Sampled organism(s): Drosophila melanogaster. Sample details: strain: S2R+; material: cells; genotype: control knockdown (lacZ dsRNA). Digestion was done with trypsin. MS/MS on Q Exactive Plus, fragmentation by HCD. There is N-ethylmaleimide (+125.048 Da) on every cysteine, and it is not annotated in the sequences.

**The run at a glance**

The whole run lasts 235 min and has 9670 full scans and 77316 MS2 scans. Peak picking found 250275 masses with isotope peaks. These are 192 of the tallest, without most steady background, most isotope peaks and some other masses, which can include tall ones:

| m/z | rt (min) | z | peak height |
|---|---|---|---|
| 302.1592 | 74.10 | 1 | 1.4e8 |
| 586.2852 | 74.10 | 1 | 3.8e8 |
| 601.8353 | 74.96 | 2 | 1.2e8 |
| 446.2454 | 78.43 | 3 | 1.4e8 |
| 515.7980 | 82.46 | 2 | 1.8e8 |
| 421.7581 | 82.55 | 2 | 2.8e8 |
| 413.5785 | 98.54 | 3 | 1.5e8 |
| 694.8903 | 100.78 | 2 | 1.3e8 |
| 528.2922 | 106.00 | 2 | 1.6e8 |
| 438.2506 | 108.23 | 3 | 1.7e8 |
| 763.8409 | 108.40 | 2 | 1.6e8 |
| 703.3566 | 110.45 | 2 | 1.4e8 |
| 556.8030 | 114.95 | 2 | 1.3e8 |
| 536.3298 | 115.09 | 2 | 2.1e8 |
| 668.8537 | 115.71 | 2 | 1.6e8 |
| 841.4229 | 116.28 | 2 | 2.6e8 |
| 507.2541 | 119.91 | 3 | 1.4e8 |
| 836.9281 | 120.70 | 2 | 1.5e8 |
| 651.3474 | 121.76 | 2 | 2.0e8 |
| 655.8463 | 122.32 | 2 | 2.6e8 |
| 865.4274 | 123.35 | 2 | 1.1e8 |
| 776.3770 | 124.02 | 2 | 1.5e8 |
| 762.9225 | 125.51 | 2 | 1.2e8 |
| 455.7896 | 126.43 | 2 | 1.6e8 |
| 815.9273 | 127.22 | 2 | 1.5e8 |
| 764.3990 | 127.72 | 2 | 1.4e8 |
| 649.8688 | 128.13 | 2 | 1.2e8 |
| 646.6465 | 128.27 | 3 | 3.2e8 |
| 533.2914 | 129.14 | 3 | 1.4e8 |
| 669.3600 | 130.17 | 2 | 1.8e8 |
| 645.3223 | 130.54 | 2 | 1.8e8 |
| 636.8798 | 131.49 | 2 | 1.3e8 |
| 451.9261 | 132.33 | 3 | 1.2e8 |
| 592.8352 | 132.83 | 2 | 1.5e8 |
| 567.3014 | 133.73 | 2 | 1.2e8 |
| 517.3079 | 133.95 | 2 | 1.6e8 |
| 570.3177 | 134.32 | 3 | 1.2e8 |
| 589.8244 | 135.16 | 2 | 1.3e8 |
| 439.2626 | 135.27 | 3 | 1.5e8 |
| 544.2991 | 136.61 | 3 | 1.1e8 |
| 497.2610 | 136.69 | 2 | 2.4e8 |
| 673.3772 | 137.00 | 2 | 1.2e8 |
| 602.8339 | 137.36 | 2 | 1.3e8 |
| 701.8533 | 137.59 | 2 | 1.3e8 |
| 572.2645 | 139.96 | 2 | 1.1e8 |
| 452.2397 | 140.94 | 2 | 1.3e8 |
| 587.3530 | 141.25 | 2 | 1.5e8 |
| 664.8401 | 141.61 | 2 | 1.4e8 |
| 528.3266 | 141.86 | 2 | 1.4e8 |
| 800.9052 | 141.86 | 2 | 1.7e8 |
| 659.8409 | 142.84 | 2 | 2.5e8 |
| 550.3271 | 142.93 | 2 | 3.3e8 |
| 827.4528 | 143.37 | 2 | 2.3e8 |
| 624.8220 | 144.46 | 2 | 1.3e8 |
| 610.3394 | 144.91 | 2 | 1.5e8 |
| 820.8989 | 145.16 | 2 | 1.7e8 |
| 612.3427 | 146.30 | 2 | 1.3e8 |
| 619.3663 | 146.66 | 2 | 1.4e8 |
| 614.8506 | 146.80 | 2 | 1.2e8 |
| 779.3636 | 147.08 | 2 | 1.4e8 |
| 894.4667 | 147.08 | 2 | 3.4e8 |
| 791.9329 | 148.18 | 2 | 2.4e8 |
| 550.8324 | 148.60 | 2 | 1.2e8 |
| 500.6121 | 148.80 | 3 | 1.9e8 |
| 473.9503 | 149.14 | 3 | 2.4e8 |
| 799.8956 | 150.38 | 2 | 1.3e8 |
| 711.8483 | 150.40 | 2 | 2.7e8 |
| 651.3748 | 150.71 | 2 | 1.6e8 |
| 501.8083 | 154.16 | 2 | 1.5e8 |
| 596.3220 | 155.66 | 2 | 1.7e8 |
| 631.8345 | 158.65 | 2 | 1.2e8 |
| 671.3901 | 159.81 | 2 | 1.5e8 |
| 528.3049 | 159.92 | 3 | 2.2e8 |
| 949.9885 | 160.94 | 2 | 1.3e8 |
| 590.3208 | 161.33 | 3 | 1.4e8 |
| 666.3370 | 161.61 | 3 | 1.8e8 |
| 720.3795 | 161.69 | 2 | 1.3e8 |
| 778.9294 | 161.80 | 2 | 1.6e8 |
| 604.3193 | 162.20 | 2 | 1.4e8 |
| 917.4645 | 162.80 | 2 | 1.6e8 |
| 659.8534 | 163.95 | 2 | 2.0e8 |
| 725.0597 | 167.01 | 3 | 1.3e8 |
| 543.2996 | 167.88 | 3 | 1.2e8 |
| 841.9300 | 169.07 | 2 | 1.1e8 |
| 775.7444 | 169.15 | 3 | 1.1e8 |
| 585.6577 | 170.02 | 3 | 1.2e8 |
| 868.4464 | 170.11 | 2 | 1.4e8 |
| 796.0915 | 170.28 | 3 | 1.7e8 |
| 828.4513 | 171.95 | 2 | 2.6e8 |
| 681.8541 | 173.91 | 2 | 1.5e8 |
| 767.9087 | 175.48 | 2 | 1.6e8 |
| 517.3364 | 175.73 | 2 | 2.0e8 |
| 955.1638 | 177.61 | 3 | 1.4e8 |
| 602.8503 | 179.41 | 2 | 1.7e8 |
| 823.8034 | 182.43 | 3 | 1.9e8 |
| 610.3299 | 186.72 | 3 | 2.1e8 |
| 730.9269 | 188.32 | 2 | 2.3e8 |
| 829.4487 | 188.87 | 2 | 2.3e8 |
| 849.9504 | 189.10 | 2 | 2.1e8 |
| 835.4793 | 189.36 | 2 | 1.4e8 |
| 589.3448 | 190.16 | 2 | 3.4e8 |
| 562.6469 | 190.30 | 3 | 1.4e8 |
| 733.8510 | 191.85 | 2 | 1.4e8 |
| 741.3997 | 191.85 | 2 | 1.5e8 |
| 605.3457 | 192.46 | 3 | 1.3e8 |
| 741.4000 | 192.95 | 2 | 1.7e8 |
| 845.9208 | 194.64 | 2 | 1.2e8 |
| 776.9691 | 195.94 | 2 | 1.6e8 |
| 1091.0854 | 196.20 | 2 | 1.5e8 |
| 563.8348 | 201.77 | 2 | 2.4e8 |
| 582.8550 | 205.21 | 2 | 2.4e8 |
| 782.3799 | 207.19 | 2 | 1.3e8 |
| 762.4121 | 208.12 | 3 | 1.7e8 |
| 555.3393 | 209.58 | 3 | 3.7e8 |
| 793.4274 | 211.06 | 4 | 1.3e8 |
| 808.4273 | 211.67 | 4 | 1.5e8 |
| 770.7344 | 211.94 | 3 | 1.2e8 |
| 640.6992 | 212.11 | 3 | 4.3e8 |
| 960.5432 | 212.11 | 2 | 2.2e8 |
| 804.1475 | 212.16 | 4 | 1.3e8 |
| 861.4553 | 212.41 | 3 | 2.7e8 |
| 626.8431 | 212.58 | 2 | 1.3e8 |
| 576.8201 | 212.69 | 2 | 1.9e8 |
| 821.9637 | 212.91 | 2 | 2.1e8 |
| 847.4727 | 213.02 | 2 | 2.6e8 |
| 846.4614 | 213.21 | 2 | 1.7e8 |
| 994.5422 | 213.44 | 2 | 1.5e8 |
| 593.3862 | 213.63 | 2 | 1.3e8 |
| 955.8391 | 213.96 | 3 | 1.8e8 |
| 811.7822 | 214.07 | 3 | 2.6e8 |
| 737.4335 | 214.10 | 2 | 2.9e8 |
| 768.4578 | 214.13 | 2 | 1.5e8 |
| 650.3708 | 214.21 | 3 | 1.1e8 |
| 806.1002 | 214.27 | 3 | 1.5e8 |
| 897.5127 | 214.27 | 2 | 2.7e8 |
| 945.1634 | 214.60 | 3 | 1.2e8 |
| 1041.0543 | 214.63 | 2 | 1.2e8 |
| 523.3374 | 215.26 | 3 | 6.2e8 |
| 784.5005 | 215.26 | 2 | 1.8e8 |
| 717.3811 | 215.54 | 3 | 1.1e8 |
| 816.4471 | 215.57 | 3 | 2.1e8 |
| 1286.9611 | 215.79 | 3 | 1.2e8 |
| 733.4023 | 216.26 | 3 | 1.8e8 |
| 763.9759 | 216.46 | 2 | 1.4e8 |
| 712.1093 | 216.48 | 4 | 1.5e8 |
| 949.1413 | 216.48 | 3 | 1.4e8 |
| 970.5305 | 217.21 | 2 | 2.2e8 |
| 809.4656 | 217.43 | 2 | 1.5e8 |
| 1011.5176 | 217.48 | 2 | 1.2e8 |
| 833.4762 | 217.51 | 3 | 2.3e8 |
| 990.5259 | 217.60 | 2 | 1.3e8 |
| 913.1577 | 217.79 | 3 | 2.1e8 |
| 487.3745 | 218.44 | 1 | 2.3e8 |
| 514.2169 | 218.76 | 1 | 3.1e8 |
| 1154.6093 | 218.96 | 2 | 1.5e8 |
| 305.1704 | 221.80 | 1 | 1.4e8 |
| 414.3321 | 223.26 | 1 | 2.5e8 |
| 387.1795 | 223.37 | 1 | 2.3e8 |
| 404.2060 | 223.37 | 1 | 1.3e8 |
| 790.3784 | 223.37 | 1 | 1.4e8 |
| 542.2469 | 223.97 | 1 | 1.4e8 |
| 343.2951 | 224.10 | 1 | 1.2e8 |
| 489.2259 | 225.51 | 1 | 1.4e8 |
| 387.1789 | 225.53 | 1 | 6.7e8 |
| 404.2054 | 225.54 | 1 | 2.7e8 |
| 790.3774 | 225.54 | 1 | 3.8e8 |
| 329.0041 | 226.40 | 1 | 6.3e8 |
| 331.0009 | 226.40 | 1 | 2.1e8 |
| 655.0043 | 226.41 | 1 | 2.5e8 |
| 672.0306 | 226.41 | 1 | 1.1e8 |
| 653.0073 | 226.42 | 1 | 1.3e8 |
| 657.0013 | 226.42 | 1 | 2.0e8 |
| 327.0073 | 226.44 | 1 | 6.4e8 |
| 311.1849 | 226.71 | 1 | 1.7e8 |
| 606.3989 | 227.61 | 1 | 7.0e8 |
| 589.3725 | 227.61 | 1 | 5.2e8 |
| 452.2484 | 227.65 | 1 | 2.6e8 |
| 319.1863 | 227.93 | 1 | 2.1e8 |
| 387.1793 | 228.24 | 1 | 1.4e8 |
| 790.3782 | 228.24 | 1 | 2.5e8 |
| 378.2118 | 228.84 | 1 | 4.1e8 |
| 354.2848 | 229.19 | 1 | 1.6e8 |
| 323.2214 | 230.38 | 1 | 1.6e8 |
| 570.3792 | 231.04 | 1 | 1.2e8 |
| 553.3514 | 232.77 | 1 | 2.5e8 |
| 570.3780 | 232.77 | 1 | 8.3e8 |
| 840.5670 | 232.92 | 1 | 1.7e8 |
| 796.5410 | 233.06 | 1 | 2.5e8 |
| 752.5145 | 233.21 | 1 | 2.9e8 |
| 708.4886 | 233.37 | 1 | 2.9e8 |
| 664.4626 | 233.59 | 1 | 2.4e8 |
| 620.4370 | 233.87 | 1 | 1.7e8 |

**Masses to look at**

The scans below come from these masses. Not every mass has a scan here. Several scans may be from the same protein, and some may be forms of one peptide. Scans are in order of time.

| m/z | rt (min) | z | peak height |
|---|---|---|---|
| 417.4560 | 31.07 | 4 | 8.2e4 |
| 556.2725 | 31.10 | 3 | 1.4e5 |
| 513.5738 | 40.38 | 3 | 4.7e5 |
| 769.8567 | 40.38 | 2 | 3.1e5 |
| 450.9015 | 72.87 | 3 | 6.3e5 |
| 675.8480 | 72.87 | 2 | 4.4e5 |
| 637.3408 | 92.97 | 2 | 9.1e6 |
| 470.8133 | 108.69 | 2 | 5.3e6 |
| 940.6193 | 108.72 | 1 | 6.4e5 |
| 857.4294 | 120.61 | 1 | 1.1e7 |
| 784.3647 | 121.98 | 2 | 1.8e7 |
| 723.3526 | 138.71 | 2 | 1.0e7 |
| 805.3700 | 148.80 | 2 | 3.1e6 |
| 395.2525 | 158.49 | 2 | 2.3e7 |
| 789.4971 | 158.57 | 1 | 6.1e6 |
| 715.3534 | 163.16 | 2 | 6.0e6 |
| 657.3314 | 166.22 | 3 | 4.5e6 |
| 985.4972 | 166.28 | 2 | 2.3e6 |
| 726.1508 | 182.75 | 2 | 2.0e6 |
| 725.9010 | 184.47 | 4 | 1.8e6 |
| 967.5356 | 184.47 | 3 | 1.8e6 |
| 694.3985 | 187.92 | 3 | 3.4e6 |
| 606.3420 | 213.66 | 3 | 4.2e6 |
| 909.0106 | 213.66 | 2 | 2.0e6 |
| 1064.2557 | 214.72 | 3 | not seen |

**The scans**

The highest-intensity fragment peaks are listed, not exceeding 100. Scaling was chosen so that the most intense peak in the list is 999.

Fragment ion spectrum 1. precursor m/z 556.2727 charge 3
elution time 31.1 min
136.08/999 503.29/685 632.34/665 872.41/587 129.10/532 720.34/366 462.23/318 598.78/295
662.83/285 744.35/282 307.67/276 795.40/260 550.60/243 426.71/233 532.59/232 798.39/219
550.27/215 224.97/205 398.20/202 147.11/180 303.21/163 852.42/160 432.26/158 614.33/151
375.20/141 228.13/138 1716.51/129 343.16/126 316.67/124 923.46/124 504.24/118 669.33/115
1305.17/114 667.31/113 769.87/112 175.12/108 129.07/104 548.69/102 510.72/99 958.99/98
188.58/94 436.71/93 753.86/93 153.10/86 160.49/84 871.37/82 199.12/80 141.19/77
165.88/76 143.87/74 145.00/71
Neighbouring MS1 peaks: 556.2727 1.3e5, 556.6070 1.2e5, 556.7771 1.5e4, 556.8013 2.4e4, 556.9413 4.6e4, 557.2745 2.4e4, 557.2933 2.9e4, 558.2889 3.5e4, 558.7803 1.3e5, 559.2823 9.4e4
Top candidate: AGVDKGTDAGYEAERK [0.99]
Ions assigned: 129.07 = b2, 129.10 = y1-H2O, 136.08 = imm. Y, 147.11 = y1, 228.13 = b3, 303.21 = y2, 307.67 = y5-H2O++, 316.67 = y5++, 343.16 = b4, 398.20 = y6++, 426.71 = y7++, 432.26 = y3, 436.71 = b10++, 462.23 = y8++, 503.29 = y4, 532.59 = y15+++, 550.27 = prec-H2O+++, 550.60 = prec-H2O+++ M+1, 598.78 = y11++, 614.33 = y5-H2O, 632.34 = y5, 662.83 = y12++, 720.34 = y13++, 744.35 = b8, 769.87 = y14++, 795.40 = y6, 798.39 = y15++, 852.42 = y7, 872.41 = b10, 923.46 = y8

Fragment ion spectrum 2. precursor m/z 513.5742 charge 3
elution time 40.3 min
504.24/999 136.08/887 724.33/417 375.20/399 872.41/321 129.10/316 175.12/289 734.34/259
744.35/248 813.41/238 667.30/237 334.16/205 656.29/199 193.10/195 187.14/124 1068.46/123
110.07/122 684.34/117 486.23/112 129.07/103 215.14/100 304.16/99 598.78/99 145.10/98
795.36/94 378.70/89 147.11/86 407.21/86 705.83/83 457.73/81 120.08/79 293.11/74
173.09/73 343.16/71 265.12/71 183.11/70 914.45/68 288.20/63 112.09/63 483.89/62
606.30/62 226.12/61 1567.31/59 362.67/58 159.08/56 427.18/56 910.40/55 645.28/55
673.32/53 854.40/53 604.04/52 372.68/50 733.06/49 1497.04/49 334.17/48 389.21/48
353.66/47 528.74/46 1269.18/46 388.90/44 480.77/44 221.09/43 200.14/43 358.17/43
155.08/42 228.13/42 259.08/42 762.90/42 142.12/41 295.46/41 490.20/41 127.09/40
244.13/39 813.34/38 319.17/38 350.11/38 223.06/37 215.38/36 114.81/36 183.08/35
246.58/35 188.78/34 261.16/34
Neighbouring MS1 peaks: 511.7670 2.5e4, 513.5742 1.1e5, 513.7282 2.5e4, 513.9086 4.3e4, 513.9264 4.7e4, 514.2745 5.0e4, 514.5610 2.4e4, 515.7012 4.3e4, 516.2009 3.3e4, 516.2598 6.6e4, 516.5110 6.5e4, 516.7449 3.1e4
Compared with scan 1, the neutral mass is about 128.10 Da lighter. Shared peaks include that scan's b2, b3, b4, b8 and b10. Moved by the same mass: that scan's y2 to 175.12 (y1 here), y3 to 304.16 (y2 here), y4 to 375.20 (y3 here), y5 to 504.24 (y4 here), y6 to 667.30 (y5 here).
Top candidate: AGVDKGTDAGYEAER [0.99]
Ions assigned: 112.09 = imm. R-NH3, 129.07 = b2, 136.08 = imm. Y, 159.08 = int GT, 175.12 = y1, 193.10 = int GY-CO, 200.14 = a3, 221.09 = int GY, 228.13 = b3, 244.13 = int DK, 265.12 = int YE-CO, 293.11 = int YE, 304.16 = y2, 334.16 = y5++, 343.16 = b4, 353.66 = y6-H2O++, 358.17 = y3-NH3, 362.67 = y6++, 372.68 = b8++, 375.20 = y3, 486.23 = y4-H2O, 504.24 = y4, 598.78 = y11++, 656.29 = y12++, 667.30 = y5, 705.83 = y13++, 724.33 = y6, 734.34 = y14++, 744.35 = b8, 795.36 = y7, 854.40 = b10-H2O, 872.41 = b10, 1068.46 = y10

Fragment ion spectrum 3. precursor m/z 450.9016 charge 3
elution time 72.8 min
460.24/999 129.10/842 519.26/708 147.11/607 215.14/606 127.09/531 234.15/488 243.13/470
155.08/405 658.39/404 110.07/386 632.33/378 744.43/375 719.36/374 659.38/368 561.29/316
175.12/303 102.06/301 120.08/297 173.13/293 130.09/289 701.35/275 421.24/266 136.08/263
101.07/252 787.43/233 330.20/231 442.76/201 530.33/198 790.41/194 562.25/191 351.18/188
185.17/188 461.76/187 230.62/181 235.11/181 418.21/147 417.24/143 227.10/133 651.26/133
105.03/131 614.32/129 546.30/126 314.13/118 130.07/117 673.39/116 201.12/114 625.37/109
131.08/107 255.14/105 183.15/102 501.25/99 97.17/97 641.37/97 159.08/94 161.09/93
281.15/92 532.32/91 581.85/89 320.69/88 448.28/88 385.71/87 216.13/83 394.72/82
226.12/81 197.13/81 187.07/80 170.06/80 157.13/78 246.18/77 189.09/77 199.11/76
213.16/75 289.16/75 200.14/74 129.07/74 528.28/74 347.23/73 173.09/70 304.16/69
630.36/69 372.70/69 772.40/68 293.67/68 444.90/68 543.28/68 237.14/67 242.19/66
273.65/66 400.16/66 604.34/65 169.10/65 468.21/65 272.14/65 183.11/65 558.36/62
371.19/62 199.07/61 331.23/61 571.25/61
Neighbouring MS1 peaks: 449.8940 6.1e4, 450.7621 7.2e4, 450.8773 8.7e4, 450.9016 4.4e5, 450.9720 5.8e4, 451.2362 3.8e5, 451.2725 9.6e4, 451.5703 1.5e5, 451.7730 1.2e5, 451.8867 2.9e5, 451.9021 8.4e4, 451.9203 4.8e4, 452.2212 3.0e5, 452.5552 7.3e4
Top candidate: KGFGELSATPESK [0.99]
Ions assigned: 102.06 = imm. E, 120.08 = imm. F, 129.10 = y1-H2O, 130.09 = y1-NH3, 147.11 = y1, 169.10 = b2-NH3, 173.09 = y3-H2O++, 216.13 = y2-H2O, 230.62 = y4++, 234.15 = y2, 272.14 = y5-H2O++, 281.15 = y5++, 314.13 = int PES, 444.90 = prec-H2O+++, 460.24 = y4, 501.25 = b5-H2O, 519.26 = b5, 543.28 = y5-H2O, 561.29 = y5, 604.34 = a6, 632.33 = b6, 772.40 = b8-H2O, 790.41 = b8

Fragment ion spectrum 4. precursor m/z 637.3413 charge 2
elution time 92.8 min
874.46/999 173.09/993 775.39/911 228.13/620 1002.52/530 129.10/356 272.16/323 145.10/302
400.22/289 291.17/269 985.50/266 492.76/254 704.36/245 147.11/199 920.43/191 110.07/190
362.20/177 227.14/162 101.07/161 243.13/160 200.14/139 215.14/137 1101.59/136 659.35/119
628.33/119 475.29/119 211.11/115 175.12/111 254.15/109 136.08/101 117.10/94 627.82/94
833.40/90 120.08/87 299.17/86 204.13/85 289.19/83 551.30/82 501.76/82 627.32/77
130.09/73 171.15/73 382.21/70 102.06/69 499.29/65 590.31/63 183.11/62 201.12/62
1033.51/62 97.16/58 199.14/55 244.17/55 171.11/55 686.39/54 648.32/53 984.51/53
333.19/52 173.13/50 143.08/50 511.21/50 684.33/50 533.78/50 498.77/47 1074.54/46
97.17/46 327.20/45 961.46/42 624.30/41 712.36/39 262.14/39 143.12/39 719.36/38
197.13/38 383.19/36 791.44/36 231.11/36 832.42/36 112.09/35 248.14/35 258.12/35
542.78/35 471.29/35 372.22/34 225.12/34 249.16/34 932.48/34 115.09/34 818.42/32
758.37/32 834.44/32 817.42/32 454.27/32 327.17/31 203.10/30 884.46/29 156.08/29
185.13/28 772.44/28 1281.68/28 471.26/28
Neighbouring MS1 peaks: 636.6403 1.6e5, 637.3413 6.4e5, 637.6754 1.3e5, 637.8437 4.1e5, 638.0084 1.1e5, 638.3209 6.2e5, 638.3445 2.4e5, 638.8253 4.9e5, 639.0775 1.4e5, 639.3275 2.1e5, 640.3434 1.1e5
Top candidate: TAVQVANDLASGK [0.99]
Ions assigned: 101.07 = imm. Q, 129.10 = y1-H2O, 130.09 = y1-NH3, 143.12 = int AV-CO, 145.10 = a2, 147.11 = y1, 171.11 = int AV, 173.09 = b2, 185.13 = int LA, 200.14 = int VQ-CO, 204.13 = y2, 228.13 = int VQ, 244.17 = a3, 254.15 = b3-H2O, 272.16 = b3, 291.17 = y3, 299.17 = int AVQ, 327.20 = int VQV, 362.20 = y4, 372.22 = a4, 382.21 = b4-H2O, 383.19 = b4-NH3, 400.22 = b4, 471.29 = a5, 475.29 = y5, 492.76 = y10-H2O++, 499.29 = b5, 501.76 = y10++, 542.78 = y11-NH3++, 551.30 = y11++, 590.31 = y6, 628.33 = prec-H2O++, 704.36 = y7, 758.37 = y8-NH3, 775.39 = y8, 874.46 = y9, 984.51 = y10-H2O, 985.50 = y10-NH3, 1002.52 = y10, 1101.59 = y11

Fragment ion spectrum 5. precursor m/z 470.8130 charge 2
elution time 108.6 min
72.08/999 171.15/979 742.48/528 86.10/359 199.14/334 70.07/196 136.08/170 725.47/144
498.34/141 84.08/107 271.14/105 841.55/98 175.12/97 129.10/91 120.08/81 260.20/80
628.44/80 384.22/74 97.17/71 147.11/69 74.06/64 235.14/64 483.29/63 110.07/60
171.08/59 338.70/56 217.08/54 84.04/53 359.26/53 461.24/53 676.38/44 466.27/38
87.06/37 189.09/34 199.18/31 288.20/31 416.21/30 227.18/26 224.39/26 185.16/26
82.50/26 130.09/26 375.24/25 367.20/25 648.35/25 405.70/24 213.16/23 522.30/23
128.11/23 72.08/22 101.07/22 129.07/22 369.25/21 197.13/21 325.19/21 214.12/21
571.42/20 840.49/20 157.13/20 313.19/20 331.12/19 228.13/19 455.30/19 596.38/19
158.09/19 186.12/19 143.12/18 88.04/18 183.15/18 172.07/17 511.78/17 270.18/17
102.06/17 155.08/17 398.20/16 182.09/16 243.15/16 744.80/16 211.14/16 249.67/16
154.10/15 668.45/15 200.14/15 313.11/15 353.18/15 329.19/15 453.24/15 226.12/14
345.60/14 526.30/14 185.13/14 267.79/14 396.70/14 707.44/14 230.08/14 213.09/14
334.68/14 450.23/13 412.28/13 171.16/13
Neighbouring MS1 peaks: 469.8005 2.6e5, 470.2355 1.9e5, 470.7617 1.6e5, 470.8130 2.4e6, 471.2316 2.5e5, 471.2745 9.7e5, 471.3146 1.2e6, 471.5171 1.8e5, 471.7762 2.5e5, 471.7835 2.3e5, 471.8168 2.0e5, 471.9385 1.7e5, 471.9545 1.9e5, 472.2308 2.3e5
Top candidate: VVNGVLVIK [0.99]
Ions assigned: 72.08 = imm. V, 84.08 = imm. K-NH3, 86.10 = imm. L/I, 87.06 = imm. N, 129.10 = y1-H2O, 130.09 = y1-NH3, 147.11 = y1, 171.15 = a2, 172.07 = int NG, 185.16 = int VL-CO, 186.12 = int VN-CO, 199.14 = b2, 213.16 = int VL, 214.12 = int VN, 260.20 = y2, 270.18 = int GVL, 271.14 = int VNG, 313.19 = b3, 353.18 = b4-NH3, 359.26 = y3, 369.25 = int GVLV, 384.22 = int NGVL, 571.42 = y5, 628.44 = y6, 742.48 = y7, 841.55 = y8
Looks chimeric with: TDGGLPIIR (2+), giving 175.12 = y1, 217.08 = b2, 288.20 = y2, 331.12 = b4, 498.34 = y4, 668.45 = y6, 725.47 = y7, 840.49 = y8

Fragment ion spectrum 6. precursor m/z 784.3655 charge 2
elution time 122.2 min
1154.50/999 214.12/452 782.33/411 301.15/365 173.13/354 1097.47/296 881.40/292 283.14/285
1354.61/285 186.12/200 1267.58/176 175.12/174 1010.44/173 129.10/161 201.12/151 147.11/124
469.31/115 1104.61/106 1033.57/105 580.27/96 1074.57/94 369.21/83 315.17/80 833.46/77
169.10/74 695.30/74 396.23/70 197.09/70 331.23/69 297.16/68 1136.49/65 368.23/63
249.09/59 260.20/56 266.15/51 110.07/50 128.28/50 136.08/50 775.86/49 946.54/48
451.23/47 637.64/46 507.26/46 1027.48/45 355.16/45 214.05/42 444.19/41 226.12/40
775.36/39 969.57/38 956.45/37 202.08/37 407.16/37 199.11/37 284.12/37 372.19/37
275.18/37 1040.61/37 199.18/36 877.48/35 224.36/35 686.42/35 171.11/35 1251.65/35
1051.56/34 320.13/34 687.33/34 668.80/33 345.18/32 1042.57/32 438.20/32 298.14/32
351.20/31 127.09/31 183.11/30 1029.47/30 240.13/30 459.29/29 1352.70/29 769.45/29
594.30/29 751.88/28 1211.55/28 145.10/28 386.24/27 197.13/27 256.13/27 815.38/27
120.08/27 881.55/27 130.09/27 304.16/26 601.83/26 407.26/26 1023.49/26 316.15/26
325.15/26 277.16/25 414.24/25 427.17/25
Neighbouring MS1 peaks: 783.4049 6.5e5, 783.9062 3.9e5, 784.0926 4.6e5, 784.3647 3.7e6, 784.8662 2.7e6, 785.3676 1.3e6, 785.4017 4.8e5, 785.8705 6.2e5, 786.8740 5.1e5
Top candidate: VNSLGSEVSDEFER [0.99]
Ions assigned: 120.08 = imm. F, 171.11 = int LG, 173.13 = int SL-CO, 175.12 = y1, 183.11 = int SL-H2O, 186.12 = a2, 197.09 = b2-NH3, 201.12 = int SL, 202.08 = int NS, 214.12 = b2, 283.14 = b3-H2O, 284.12 = b3-NH3, 297.16 = int NSL-H2O, 298.14 = int SEV-H2O, 301.15 = b3, 304.16 = y2, 315.17 = int NSL, 316.15 = int SEV, 345.18 = int SLGS, 372.19 = int NSLG, 386.24 = a4, 396.23 = b4-H2O, 414.24 = b4, 451.23 = y3, 580.27 = y4, 668.80 = y12-H2O++, 687.33 = b7, 695.30 = y5, 775.36 = prec-H2O++, 775.86 = prec-NH3++, 782.33 = y6, 881.40 = y7, 1010.44 = y8, 1097.47 = y9, 1136.49 = y10-H2O, 1154.50 = y10, 1267.58 = y11, 1354.61 = y12

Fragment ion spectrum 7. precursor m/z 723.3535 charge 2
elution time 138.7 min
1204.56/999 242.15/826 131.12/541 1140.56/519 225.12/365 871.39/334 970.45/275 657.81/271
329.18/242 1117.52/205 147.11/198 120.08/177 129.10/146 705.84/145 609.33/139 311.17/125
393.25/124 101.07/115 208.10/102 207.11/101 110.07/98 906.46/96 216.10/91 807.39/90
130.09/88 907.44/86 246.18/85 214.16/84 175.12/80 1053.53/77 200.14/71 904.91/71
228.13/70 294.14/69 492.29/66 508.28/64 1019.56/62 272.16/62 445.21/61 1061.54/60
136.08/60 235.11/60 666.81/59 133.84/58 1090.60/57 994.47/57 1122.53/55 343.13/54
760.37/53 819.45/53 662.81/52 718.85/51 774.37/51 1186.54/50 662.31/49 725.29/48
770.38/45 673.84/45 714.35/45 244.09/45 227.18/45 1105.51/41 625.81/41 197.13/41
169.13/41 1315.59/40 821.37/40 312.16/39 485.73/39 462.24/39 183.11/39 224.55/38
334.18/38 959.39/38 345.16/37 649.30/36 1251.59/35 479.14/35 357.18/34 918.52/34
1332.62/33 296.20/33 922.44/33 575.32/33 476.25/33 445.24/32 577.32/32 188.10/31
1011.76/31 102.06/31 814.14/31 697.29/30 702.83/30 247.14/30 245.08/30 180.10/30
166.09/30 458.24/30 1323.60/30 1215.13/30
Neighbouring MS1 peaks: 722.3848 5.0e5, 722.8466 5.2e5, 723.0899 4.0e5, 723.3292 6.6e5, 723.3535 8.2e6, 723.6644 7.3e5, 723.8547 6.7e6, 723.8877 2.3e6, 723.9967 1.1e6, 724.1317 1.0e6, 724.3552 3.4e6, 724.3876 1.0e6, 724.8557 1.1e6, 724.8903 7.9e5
Top candidate: IQSFVM(ox)DTDFVK [0.99]
Ions assigned: 101.07 = imm. Q, 120.08 = imm. F, 129.10 = y1-H2O, 130.09 = y1-NH3, 147.11 = y1, 188.10 = int QS-CO, 207.11 = int SF-CO, 214.16 = a2, 216.10 = int QS, 225.12 = b2-NH3, 235.11 = int SF, 242.15 = b2, 246.18 = y2, 247.14 = int FV, 311.17 = b3-H2O, 312.16 = b3-NH3, 329.18 = b3, 334.18 = int SFV, 393.25 = y3, 458.24 = b4-H2O, 462.24 = int QSFV, 476.25 = b4, 479.14 = int M(ox)DTD, 485.73 = y8++, 508.28 = y4, 575.32 = b5, 609.33 = y5, 657.81 = y11-H2O++, 666.81 = y11++, 714.35 = prec-H2O++, 807.39 = y7-CH4SO, 871.39 = y7, 906.46 = y8-CH4SO, 970.45 = y8, 1053.53 = y9-CH4SO, 1117.52 = y9, 1140.56 = y10-CH4SO, 1186.54 = y10-H2O, 1204.56 = y10, 1315.59 = y11-NH3, 1332.62 = y11
Looks chimeric with: LDQATVEIESLTK (2+), giving 357.18 = b3, 577.32 = y5, 819.45 = y7, 918.52 = y8, 1019.56 = y9, 1090.60 = y10

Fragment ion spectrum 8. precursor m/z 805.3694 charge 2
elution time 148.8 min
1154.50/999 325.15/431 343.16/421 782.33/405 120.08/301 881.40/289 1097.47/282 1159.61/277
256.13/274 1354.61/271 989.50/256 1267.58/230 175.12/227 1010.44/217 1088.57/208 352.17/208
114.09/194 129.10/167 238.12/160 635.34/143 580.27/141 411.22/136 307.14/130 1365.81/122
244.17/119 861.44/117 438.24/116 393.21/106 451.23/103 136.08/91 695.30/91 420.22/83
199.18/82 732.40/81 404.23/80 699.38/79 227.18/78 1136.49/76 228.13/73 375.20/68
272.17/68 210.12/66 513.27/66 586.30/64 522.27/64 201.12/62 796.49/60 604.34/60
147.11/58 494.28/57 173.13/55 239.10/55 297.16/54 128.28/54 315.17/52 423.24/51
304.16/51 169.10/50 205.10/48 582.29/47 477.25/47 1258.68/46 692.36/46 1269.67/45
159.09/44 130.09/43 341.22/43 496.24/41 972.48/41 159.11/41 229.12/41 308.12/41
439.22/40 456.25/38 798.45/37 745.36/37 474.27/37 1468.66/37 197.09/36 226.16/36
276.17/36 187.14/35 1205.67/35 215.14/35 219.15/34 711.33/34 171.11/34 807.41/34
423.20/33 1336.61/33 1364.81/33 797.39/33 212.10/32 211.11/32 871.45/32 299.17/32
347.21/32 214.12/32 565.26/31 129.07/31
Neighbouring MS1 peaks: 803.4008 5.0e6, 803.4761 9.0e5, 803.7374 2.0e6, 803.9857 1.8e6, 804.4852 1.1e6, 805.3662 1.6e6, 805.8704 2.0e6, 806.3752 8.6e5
Against scan 6, this peptide measures about 42.01 Da heavier. Recurring here: scan 6's y5, y6, y7, y8, y9, y10, y11 and y12. Shifted by that mass: scan 6's b2 to 256.13, b3 to 343.16, b4 to 456.25.
Top candidate: (ac)-VNSLGSEVSDEFER [0.80]; or anything else [0.20]
Ions assigned: 114.09 = a1, 120.08 = imm. F, 171.11 = int LG, 173.13 = int SL-CO, 175.12 = y1, 201.12 = int SL, 211.11 = int EV-H2O, 228.13 = a2, 229.12 = int EV, 238.12 = b2-H2O, 239.10 = b2-NH3, 256.13 = b2, 304.16 = y2, 315.17 = a3, 325.15 = b3-H2O, 343.16 = b3, 438.24 = b4-H2O, 439.22 = b4-NH3, 451.23 = y3, 456.25 = b4, 496.24 = b5-NH3, 513.27 = b5, 580.27 = y4, 582.29 = b6-H2O, 695.30 = y5, 711.33 = b7-H2O, 782.33 = y6, 881.40 = y7, 1010.44 = y8, 1097.47 = y9, 1136.49 = y10-H2O, 1154.50 = y10, 1267.58 = y11, 1336.61 = y12-H2O, 1354.61 = y12, 1468.66 = y13

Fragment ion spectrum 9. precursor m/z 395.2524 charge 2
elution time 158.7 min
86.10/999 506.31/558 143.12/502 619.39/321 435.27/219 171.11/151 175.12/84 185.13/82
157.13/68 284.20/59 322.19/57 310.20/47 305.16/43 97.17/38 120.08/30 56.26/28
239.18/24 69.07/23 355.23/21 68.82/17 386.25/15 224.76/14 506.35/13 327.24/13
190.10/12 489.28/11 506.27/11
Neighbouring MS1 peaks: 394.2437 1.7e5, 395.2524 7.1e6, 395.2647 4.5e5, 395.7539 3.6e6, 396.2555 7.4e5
Top candidate: GLIALFR [0.99]
Ions assigned: 86.10 = imm. L/I, 120.08 = imm. F, 143.12 = a2, 157.13 = int IA-CO, 171.11 = b2, 175.12 = y1, 185.13 = int IA, 284.20 = b3, 305.16 = y2-NH3, 310.20 = y5++, 322.19 = y2, 327.24 = a4, 355.23 = b4, 386.25 = prec-H2O++, 435.27 = y3, 489.28 = y4-NH3, 506.31 = y4, 619.39 = y5

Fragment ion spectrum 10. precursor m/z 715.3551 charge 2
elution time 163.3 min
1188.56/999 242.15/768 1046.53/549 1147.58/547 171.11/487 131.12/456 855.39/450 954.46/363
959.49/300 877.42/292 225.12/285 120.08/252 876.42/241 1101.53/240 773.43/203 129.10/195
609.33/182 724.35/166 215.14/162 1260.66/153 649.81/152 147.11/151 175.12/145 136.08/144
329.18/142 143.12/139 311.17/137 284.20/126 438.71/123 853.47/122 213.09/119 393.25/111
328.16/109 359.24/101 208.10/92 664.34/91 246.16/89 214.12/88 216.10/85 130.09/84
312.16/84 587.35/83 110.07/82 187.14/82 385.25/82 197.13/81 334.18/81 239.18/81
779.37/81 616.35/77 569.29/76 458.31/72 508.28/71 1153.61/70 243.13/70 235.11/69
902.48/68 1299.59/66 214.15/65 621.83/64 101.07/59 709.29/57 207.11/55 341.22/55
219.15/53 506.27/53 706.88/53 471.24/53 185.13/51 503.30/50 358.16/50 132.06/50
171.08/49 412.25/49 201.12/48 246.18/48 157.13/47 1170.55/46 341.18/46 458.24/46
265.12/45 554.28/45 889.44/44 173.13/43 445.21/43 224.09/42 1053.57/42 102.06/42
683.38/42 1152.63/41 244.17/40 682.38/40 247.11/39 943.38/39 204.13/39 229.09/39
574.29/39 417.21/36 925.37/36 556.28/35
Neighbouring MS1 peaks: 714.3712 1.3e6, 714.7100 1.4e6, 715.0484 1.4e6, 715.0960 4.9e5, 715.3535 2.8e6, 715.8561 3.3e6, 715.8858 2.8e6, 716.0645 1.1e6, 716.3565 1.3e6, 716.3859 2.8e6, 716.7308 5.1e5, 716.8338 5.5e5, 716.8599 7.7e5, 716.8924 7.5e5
Against scan 7, the neutral mass is about 16.00 Da lighter. Shared peaks include that scan's b2, b3, y1, y2, y3, y4 and y5. Moved by the same mass: scan 7's y7 to 855.39, y8 to 954.46, y9 to 1101.53, y10 to 1188.56.
Top candidate: IQSFVMDTDFVK [0.99]
Ions assigned: 101.07 = imm. Q, 120.08 = imm. F, 129.10 = y1-H2O, 130.09 = y1-NH3, 147.11 = y1, 214.15 = a2, 225.12 = b2-NH3, 242.15 = b2, 246.18 = y2, 311.17 = b3-H2O, 312.16 = b3-NH3, 329.18 = b3, 334.18 = int SFV, 393.25 = y3, 458.24 = b4-H2O, 508.28 = y4, 609.33 = y5, 649.81 = y11-H2O++, 724.35 = y6, 855.39 = y7, 954.46 = y8, 1101.53 = y9, 1170.55 = y10-H2O, 1188.56 = y10, 1299.59 = y11-NH3
Looks chimeric with: VALTSGEWEVLAR (2+), giving 171.11 = b2, 175.12 = y1, 246.16 = y2, 284.20 = b3, 359.24 = y3, 385.25 = b4, 458.31 = y4, 587.35 = y5, 773.43 = y6, 902.48 = y7, 959.49 = y8, 1046.53 = y9, 1147.58 = y10, 1260.66 = y11

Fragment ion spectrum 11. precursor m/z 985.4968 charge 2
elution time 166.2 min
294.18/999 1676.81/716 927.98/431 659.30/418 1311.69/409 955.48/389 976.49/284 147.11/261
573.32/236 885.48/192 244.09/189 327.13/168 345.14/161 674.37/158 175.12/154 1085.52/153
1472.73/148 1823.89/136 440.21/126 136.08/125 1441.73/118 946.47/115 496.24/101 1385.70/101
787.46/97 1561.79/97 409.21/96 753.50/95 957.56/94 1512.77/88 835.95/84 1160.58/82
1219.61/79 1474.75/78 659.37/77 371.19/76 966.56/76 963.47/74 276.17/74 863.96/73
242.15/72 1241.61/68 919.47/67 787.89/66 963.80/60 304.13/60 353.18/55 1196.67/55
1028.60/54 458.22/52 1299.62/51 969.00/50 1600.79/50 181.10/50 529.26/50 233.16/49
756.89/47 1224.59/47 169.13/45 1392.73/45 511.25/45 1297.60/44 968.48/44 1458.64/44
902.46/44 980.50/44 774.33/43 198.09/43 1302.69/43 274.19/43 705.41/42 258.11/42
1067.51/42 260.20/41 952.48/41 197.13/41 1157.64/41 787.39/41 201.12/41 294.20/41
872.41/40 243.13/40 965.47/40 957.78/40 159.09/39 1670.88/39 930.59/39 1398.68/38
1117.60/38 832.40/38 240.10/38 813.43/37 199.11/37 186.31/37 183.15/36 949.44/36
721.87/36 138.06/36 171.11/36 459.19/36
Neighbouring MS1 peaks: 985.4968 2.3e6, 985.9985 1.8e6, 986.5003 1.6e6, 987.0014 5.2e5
Top candidate: DQTLASLRPTLDYSDFK [0.99]
Ions assigned: 136.08 = imm. Y, 147.11 = y1, 171.11 = int PT-CO, 181.10 = int PT-H2O, 199.11 = int PT, 201.12 = int SL, 244.09 = b2, 276.17 = y2-H2O, 294.18 = y2, 327.13 = b3-H2O, 345.14 = b3, 409.21 = y3, 440.21 = b4-H2O, 458.22 = b4, 496.24 = y4, 511.25 = b5-H2O, 529.26 = b5, 659.30 = y5, 756.89 = y13++, 774.33 = y6, 813.43 = y14++, 863.96 = y15++, 885.48 = b8, 919.47 = y16-NH3++, 927.98 = y16++, 976.49 = prec-H2O++, 1067.51 = y9-H2O, 1085.52 = y9, 1196.67 = b11, 1224.59 = y10-NH3, 1241.61 = y10, 1311.69 = b12, 1441.73 = y12, 1474.75 = b13, 1512.77 = y13, 1561.79 = b14, 1676.81 = b15, 1823.89 = b16

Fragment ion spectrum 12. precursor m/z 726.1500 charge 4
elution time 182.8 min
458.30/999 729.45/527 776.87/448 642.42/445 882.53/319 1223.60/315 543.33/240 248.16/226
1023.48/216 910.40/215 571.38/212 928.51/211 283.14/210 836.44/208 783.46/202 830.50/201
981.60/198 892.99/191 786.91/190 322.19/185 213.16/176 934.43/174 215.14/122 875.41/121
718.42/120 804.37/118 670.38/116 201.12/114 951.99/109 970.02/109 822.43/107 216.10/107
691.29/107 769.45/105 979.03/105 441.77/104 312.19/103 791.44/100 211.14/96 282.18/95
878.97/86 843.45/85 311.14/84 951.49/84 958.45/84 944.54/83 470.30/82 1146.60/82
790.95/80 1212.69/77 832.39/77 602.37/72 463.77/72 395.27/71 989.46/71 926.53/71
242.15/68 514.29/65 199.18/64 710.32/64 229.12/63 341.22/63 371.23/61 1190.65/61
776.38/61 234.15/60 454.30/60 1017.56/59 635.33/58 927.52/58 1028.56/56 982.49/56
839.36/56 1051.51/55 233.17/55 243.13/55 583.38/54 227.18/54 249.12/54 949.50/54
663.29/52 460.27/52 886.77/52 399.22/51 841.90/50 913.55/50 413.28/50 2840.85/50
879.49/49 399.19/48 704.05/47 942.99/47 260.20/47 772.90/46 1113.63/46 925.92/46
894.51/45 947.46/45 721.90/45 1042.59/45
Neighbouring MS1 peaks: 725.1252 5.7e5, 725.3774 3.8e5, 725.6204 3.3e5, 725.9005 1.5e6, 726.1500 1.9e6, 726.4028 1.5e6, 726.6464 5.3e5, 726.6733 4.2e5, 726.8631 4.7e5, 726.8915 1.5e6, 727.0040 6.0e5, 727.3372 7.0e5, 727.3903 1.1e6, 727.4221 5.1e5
Top candidate: VIKELEAVVPEHCVIATNTSAIPITK isolated at M+1 [0.99]
Ions assigned: 211.14 = int IP, 213.16 = b2, 215.14 = int IT, 216.10 = int TN, 243.13 = int EL, 248.16 = y2, 282.18 = int AIP, 312.19 = int PIT, 371.23 = int IKE, 395.27 = int AIPI, 399.22 = int EAVV, 441.77 = b8++, 458.30 = y4, 463.77 = y9-H2O++, 470.30 = b4, 514.29 = y10-H2O++, 571.38 = y5, 583.38 = b5, 642.42 = y6, 691.29 = int PEHCV, 729.45 = y7, 783.46 = b7, 786.91 = b13++, 804.37 = int PEHCVI, 830.50 = y8, 836.44 = b14++, 882.53 = b8, 892.99 = b15++, 926.53 = y9-H2O, 927.52 = y9-NH3, 928.51 = b16++, 944.54 = y9, 951.49 = y17-H2O++, 951.99 = y17-NH3++, 970.02 = b17-H2O++, 979.03 = b17++, 981.60 = b9, 1028.56 = y10-NH3, 1212.69 = y12-NH3

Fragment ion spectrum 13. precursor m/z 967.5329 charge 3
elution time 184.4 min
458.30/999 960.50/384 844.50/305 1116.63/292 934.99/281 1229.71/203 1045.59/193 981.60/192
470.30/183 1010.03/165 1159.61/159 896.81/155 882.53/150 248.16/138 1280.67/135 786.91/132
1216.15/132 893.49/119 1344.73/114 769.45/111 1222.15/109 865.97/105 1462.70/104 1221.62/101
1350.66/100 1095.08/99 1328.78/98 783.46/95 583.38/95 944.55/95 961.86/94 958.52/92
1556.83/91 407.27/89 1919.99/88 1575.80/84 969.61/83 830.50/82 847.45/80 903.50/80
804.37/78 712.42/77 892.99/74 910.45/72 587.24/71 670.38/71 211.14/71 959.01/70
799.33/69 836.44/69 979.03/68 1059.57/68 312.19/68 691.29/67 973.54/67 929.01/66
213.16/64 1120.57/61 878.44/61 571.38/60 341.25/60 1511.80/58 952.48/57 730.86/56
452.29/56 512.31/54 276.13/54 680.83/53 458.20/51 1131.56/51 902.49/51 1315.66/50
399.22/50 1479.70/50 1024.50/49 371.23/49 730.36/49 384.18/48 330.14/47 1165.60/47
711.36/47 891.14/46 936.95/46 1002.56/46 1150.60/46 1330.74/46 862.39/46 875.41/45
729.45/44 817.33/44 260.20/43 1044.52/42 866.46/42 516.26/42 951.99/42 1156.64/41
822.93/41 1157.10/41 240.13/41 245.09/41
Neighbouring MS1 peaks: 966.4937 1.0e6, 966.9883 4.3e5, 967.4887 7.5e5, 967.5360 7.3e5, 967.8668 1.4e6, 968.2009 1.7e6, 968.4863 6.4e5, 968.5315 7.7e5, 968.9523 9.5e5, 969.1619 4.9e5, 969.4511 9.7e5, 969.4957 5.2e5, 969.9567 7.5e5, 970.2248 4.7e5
Top candidate: VIKELEAVVPEHCVIATNTSAIPITK [0.99]
Ions assigned: 211.14 = int IP, 213.16 = b2, 248.16 = y2, 312.19 = int PIT, 341.25 = b3, 371.23 = int IKE, 399.22 = int EAVV, 452.29 = b4-H2O, 458.30 = y4, 470.30 = b4, 571.38 = y5, 583.38 = b5, 691.29 = int PEHCV, 712.42 = b6, 729.45 = y7, 783.46 = b7, 786.91 = b13++, 804.37 = int PEHCVI, 830.50 = y8, 836.44 = b14++, 847.45 = y15++, 882.53 = b8, 892.99 = b15++, 893.49 = b15++ M+1, 896.81 = y24+++, 944.55 = y9, 951.99 = y17-NH3++, 952.48 = y17-NH3++ M+1, 960.50 = y17++, 961.86 = prec-NH3+++, 979.03 = b17++, 981.60 = b9, 1010.03 = y18++, 1045.59 = y10, 1059.57 = y19++, 1095.08 = y20++, 1116.63 = y11, 1150.60 = y21-H2O++, 1157.10 = b21-NH3++, 1159.61 = y21++, 1165.60 = b21++, 1216.15 = y22++, 1222.15 = b22++, 1229.71 = y12, 1280.67 = y23++, 1328.78 = y13, 1556.83 = y14, 1919.99 = y17

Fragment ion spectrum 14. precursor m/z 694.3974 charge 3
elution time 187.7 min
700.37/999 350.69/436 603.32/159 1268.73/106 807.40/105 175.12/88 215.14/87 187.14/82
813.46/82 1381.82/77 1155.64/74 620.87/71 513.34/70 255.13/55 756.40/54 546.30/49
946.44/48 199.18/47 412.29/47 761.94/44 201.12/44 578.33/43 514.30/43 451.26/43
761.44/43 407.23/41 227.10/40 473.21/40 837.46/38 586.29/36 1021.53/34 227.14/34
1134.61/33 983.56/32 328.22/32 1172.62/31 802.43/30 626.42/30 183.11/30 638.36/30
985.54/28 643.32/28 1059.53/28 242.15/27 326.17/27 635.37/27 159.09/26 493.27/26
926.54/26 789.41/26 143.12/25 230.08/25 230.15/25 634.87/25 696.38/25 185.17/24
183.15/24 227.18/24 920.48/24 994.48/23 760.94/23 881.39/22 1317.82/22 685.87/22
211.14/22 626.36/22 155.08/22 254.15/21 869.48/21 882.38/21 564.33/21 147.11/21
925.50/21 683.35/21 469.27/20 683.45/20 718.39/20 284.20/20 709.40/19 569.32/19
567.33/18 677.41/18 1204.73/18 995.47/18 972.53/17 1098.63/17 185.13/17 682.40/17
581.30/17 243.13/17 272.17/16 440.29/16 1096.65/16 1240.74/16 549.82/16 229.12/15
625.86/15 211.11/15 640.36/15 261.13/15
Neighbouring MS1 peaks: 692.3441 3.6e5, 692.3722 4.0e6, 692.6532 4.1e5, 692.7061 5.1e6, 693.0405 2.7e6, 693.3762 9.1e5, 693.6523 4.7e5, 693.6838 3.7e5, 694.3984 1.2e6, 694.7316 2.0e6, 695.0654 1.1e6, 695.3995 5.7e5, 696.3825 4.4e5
Top candidate: TKLGLPEVM(ox)LGLLPGGGGTVR [0.99]
Ions assigned: 155.08 = int PG, 175.12 = y1, 183.11 = int TV-H2O, 183.15 = int LP-CO, 199.18 = int LL-CO, 201.12 = int TV, 211.11 = int EV-H2O, 211.14 = int LP, 227.10 = int PE, 227.18 = int LL, 229.12 = int EV, 230.15 = b2, 261.13 = int M(ox)L, 284.20 = int LGL, 326.17 = int PEV, 350.69 = y8++, 407.23 = y9++, 412.29 = int KLGL, 473.21 = int PEVM(ox), 493.27 = b9++, 513.34 = b5, 546.30 = y6, 549.82 = b10++, 569.32 = b11-H2O++, 578.33 = b11++, 586.29 = y7-NH3, 603.32 = y7, 625.86 = b12-H2O++, 626.36 = b12-H2O++ M+1, 634.87 = b12++, 635.37 = b12++ M+1, 643.32 = int PEVM(ox)LG, 682.40 = b13-H2O++, 683.35 = y8-NH3, 700.37 = y8, 813.46 = y9, 926.54 = y10, 983.56 = y11, 985.54 = b9, 1096.65 = y12, 1098.63 = b10, 1155.64 = b11, 1204.73 = b12-CH4SO, 1240.74 = a12, 1268.73 = b12, 1317.82 = b13-CH4SO, 1381.82 = b13

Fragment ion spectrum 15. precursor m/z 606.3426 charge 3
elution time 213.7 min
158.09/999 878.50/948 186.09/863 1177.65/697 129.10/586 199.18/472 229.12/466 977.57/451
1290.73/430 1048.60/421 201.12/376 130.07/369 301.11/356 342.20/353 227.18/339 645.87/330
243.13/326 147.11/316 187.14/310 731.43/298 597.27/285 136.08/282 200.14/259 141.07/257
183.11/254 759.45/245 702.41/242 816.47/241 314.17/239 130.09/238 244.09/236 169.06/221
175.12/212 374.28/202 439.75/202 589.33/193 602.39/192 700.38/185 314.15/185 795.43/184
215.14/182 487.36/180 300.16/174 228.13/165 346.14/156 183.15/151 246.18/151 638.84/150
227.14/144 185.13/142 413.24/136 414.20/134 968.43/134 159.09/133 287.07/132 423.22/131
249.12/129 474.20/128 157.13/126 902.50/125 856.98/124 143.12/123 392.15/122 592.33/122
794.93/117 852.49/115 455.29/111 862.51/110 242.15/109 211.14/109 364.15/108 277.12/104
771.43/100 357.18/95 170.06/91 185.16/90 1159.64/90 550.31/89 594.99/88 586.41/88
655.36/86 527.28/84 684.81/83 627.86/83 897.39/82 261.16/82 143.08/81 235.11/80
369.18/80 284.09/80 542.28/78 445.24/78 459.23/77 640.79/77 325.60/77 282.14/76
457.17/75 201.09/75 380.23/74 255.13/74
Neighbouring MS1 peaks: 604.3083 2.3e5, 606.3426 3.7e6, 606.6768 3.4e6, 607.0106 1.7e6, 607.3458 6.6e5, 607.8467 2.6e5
Top candidate: NADIIIEAVFEDIKVK [0.99]
Ions assigned: 129.10 = y1-H2O, 130.09 = y1-NH3, 147.11 = y1, 158.09 = a2, 169.06 = b2-NH3, 186.09 = b2, 199.18 = int II-CO, 201.09 = int EA, 201.12 = int DI-CO, 215.14 = int IE-CO, 227.18 = int II, 229.12 = int DI, 243.13 = int IE, 246.18 = y2, 249.12 = int FE-CO, 277.12 = int FE, 284.09 = b3-NH3, 300.16 = int ADI, 301.11 = b3, 314.17 = int IEA, 342.20 = int DII, 374.28 = y3, 392.15 = int FED, 413.24 = int ADII, 414.20 = b4, 439.75 = y7++, 455.29 = int DIII, 487.36 = y4, 527.28 = b5, 589.33 = y10++, 602.39 = y5, 645.87 = y11++, 702.41 = y12++, 731.43 = y6, 816.47 = y14++, 878.50 = y7, 977.57 = y8, 1048.60 = y9, 1159.64 = y10-H2O, 1177.65 = y10, 1290.73 = y11

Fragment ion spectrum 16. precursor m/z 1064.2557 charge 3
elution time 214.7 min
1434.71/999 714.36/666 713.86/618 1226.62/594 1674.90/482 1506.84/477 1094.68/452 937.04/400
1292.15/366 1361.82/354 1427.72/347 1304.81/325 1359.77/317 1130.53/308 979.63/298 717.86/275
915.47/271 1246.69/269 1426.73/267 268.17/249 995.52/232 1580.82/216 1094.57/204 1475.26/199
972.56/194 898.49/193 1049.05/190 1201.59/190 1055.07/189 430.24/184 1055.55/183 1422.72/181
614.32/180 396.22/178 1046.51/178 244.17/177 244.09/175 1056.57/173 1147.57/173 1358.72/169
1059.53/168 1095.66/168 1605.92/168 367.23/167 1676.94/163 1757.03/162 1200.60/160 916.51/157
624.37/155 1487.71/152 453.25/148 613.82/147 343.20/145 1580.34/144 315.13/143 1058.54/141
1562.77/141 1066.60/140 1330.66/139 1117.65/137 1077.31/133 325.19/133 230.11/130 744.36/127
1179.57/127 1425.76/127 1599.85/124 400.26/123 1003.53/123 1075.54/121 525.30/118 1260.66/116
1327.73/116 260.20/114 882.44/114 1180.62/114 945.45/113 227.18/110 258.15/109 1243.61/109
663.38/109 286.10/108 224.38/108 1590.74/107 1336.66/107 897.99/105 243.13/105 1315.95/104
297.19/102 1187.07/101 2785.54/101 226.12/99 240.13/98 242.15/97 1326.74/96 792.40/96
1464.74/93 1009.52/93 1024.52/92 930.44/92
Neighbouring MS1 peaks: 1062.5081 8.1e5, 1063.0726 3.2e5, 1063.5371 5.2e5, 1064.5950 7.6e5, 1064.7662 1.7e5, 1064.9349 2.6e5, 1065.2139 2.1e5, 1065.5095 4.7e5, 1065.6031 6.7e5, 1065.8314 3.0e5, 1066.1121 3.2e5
Top candidate: RLGIVDLLVDPLGPGLQPAEQNTIEYLEK [0.90]
Ions assigned: 258.15 = y2-H2O, 717.86 = y12++, 915.47 = y16++, 979.63 = b9, 1009.52 = y8, 1049.05 = y19++, 1147.57 = y21-NH3++, 1246.69 = b24-H2O++, 1260.66 = y23-NH3++, 1304.81 = b12, 1361.82 = b13, 1434.71 = y12, 1562.77 = y13, 1757.03 = b17

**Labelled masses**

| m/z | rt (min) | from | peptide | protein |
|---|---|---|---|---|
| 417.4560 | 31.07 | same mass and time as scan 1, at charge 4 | AGVDKGTDAGYEAERK | Mtpalpha |
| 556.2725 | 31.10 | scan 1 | AGVDKGTDAGYEAERK | Mtpalpha |
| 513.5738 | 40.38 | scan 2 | AGVDKGTDAGYEAER | Mtpalpha |
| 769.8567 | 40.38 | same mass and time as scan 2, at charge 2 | AGVDKGTDAGYEAER | Mtpalpha |
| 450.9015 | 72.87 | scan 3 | KGFGELSATPESK | Mtpalpha |
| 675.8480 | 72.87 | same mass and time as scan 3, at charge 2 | KGFGELSATPESK | Mtpalpha |
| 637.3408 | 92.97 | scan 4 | TAVQVANDLASGK | Mtpalpha |
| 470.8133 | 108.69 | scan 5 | VVNGVLVIK | Mtpalpha |
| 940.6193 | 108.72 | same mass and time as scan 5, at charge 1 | VVNGVLVIK | Mtpalpha |
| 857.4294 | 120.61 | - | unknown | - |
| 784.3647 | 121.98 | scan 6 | VNSLGSEVSDEFER | Mtpalpha |
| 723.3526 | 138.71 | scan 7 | IQSFVM(ox)DTDFVK | Mtpalpha |
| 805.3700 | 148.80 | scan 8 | (ac)-VNSLGSEVSDEFER (uncertain) | Mtpalpha, if the peptide is right |
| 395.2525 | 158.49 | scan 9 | GLIALFR | Mtpalpha |
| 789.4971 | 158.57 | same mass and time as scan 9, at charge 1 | GLIALFR | Mtpalpha |
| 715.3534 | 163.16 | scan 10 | IQSFVMDTDFVK | Mtpalpha |
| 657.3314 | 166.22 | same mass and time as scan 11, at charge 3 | DQTLASLRPTLDYSDFK | Mtpalpha |
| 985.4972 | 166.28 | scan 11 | DQTLASLRPTLDYSDFK | Mtpalpha |
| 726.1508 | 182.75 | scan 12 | VIKELEAVVPEHCVIATNTSAIPITK isolated at M+1 | Mtpalpha |
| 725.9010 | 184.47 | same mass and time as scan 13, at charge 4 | VIKELEAVVPEHCVIATNTSAIPITK | Mtpalpha |
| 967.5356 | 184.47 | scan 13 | VIKELEAVVPEHCVIATNTSAIPITK | Mtpalpha |
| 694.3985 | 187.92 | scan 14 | TKLGLPEVM(ox)LGLLPGGGGTVR | Mtpalpha |
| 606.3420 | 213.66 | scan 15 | NADIIIEAVFEDIKVK | Mtpalpha |
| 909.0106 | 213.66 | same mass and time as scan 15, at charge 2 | NADIIIEAVFEDIKVK | Mtpalpha |
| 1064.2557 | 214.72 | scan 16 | RLGIVDLLVDPLGPGLQPAEQNTIEYLEK | Mtpalpha |

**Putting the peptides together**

- Scans 1, 2, 3, 4, 5, 6, 7, 9, 10, 11, 12, 13, 14, 15 and 16: 13 peptides of Trifunctional enzyme subunit alpha, mitochondrial (Mtpalpha, Q9V397). These scans cover residues 56-64, 72-85, 178-198, 225-266, 280-291, 322-356, 435-467 and 470-495 of its 783 residues. Scan 8 may belong here too.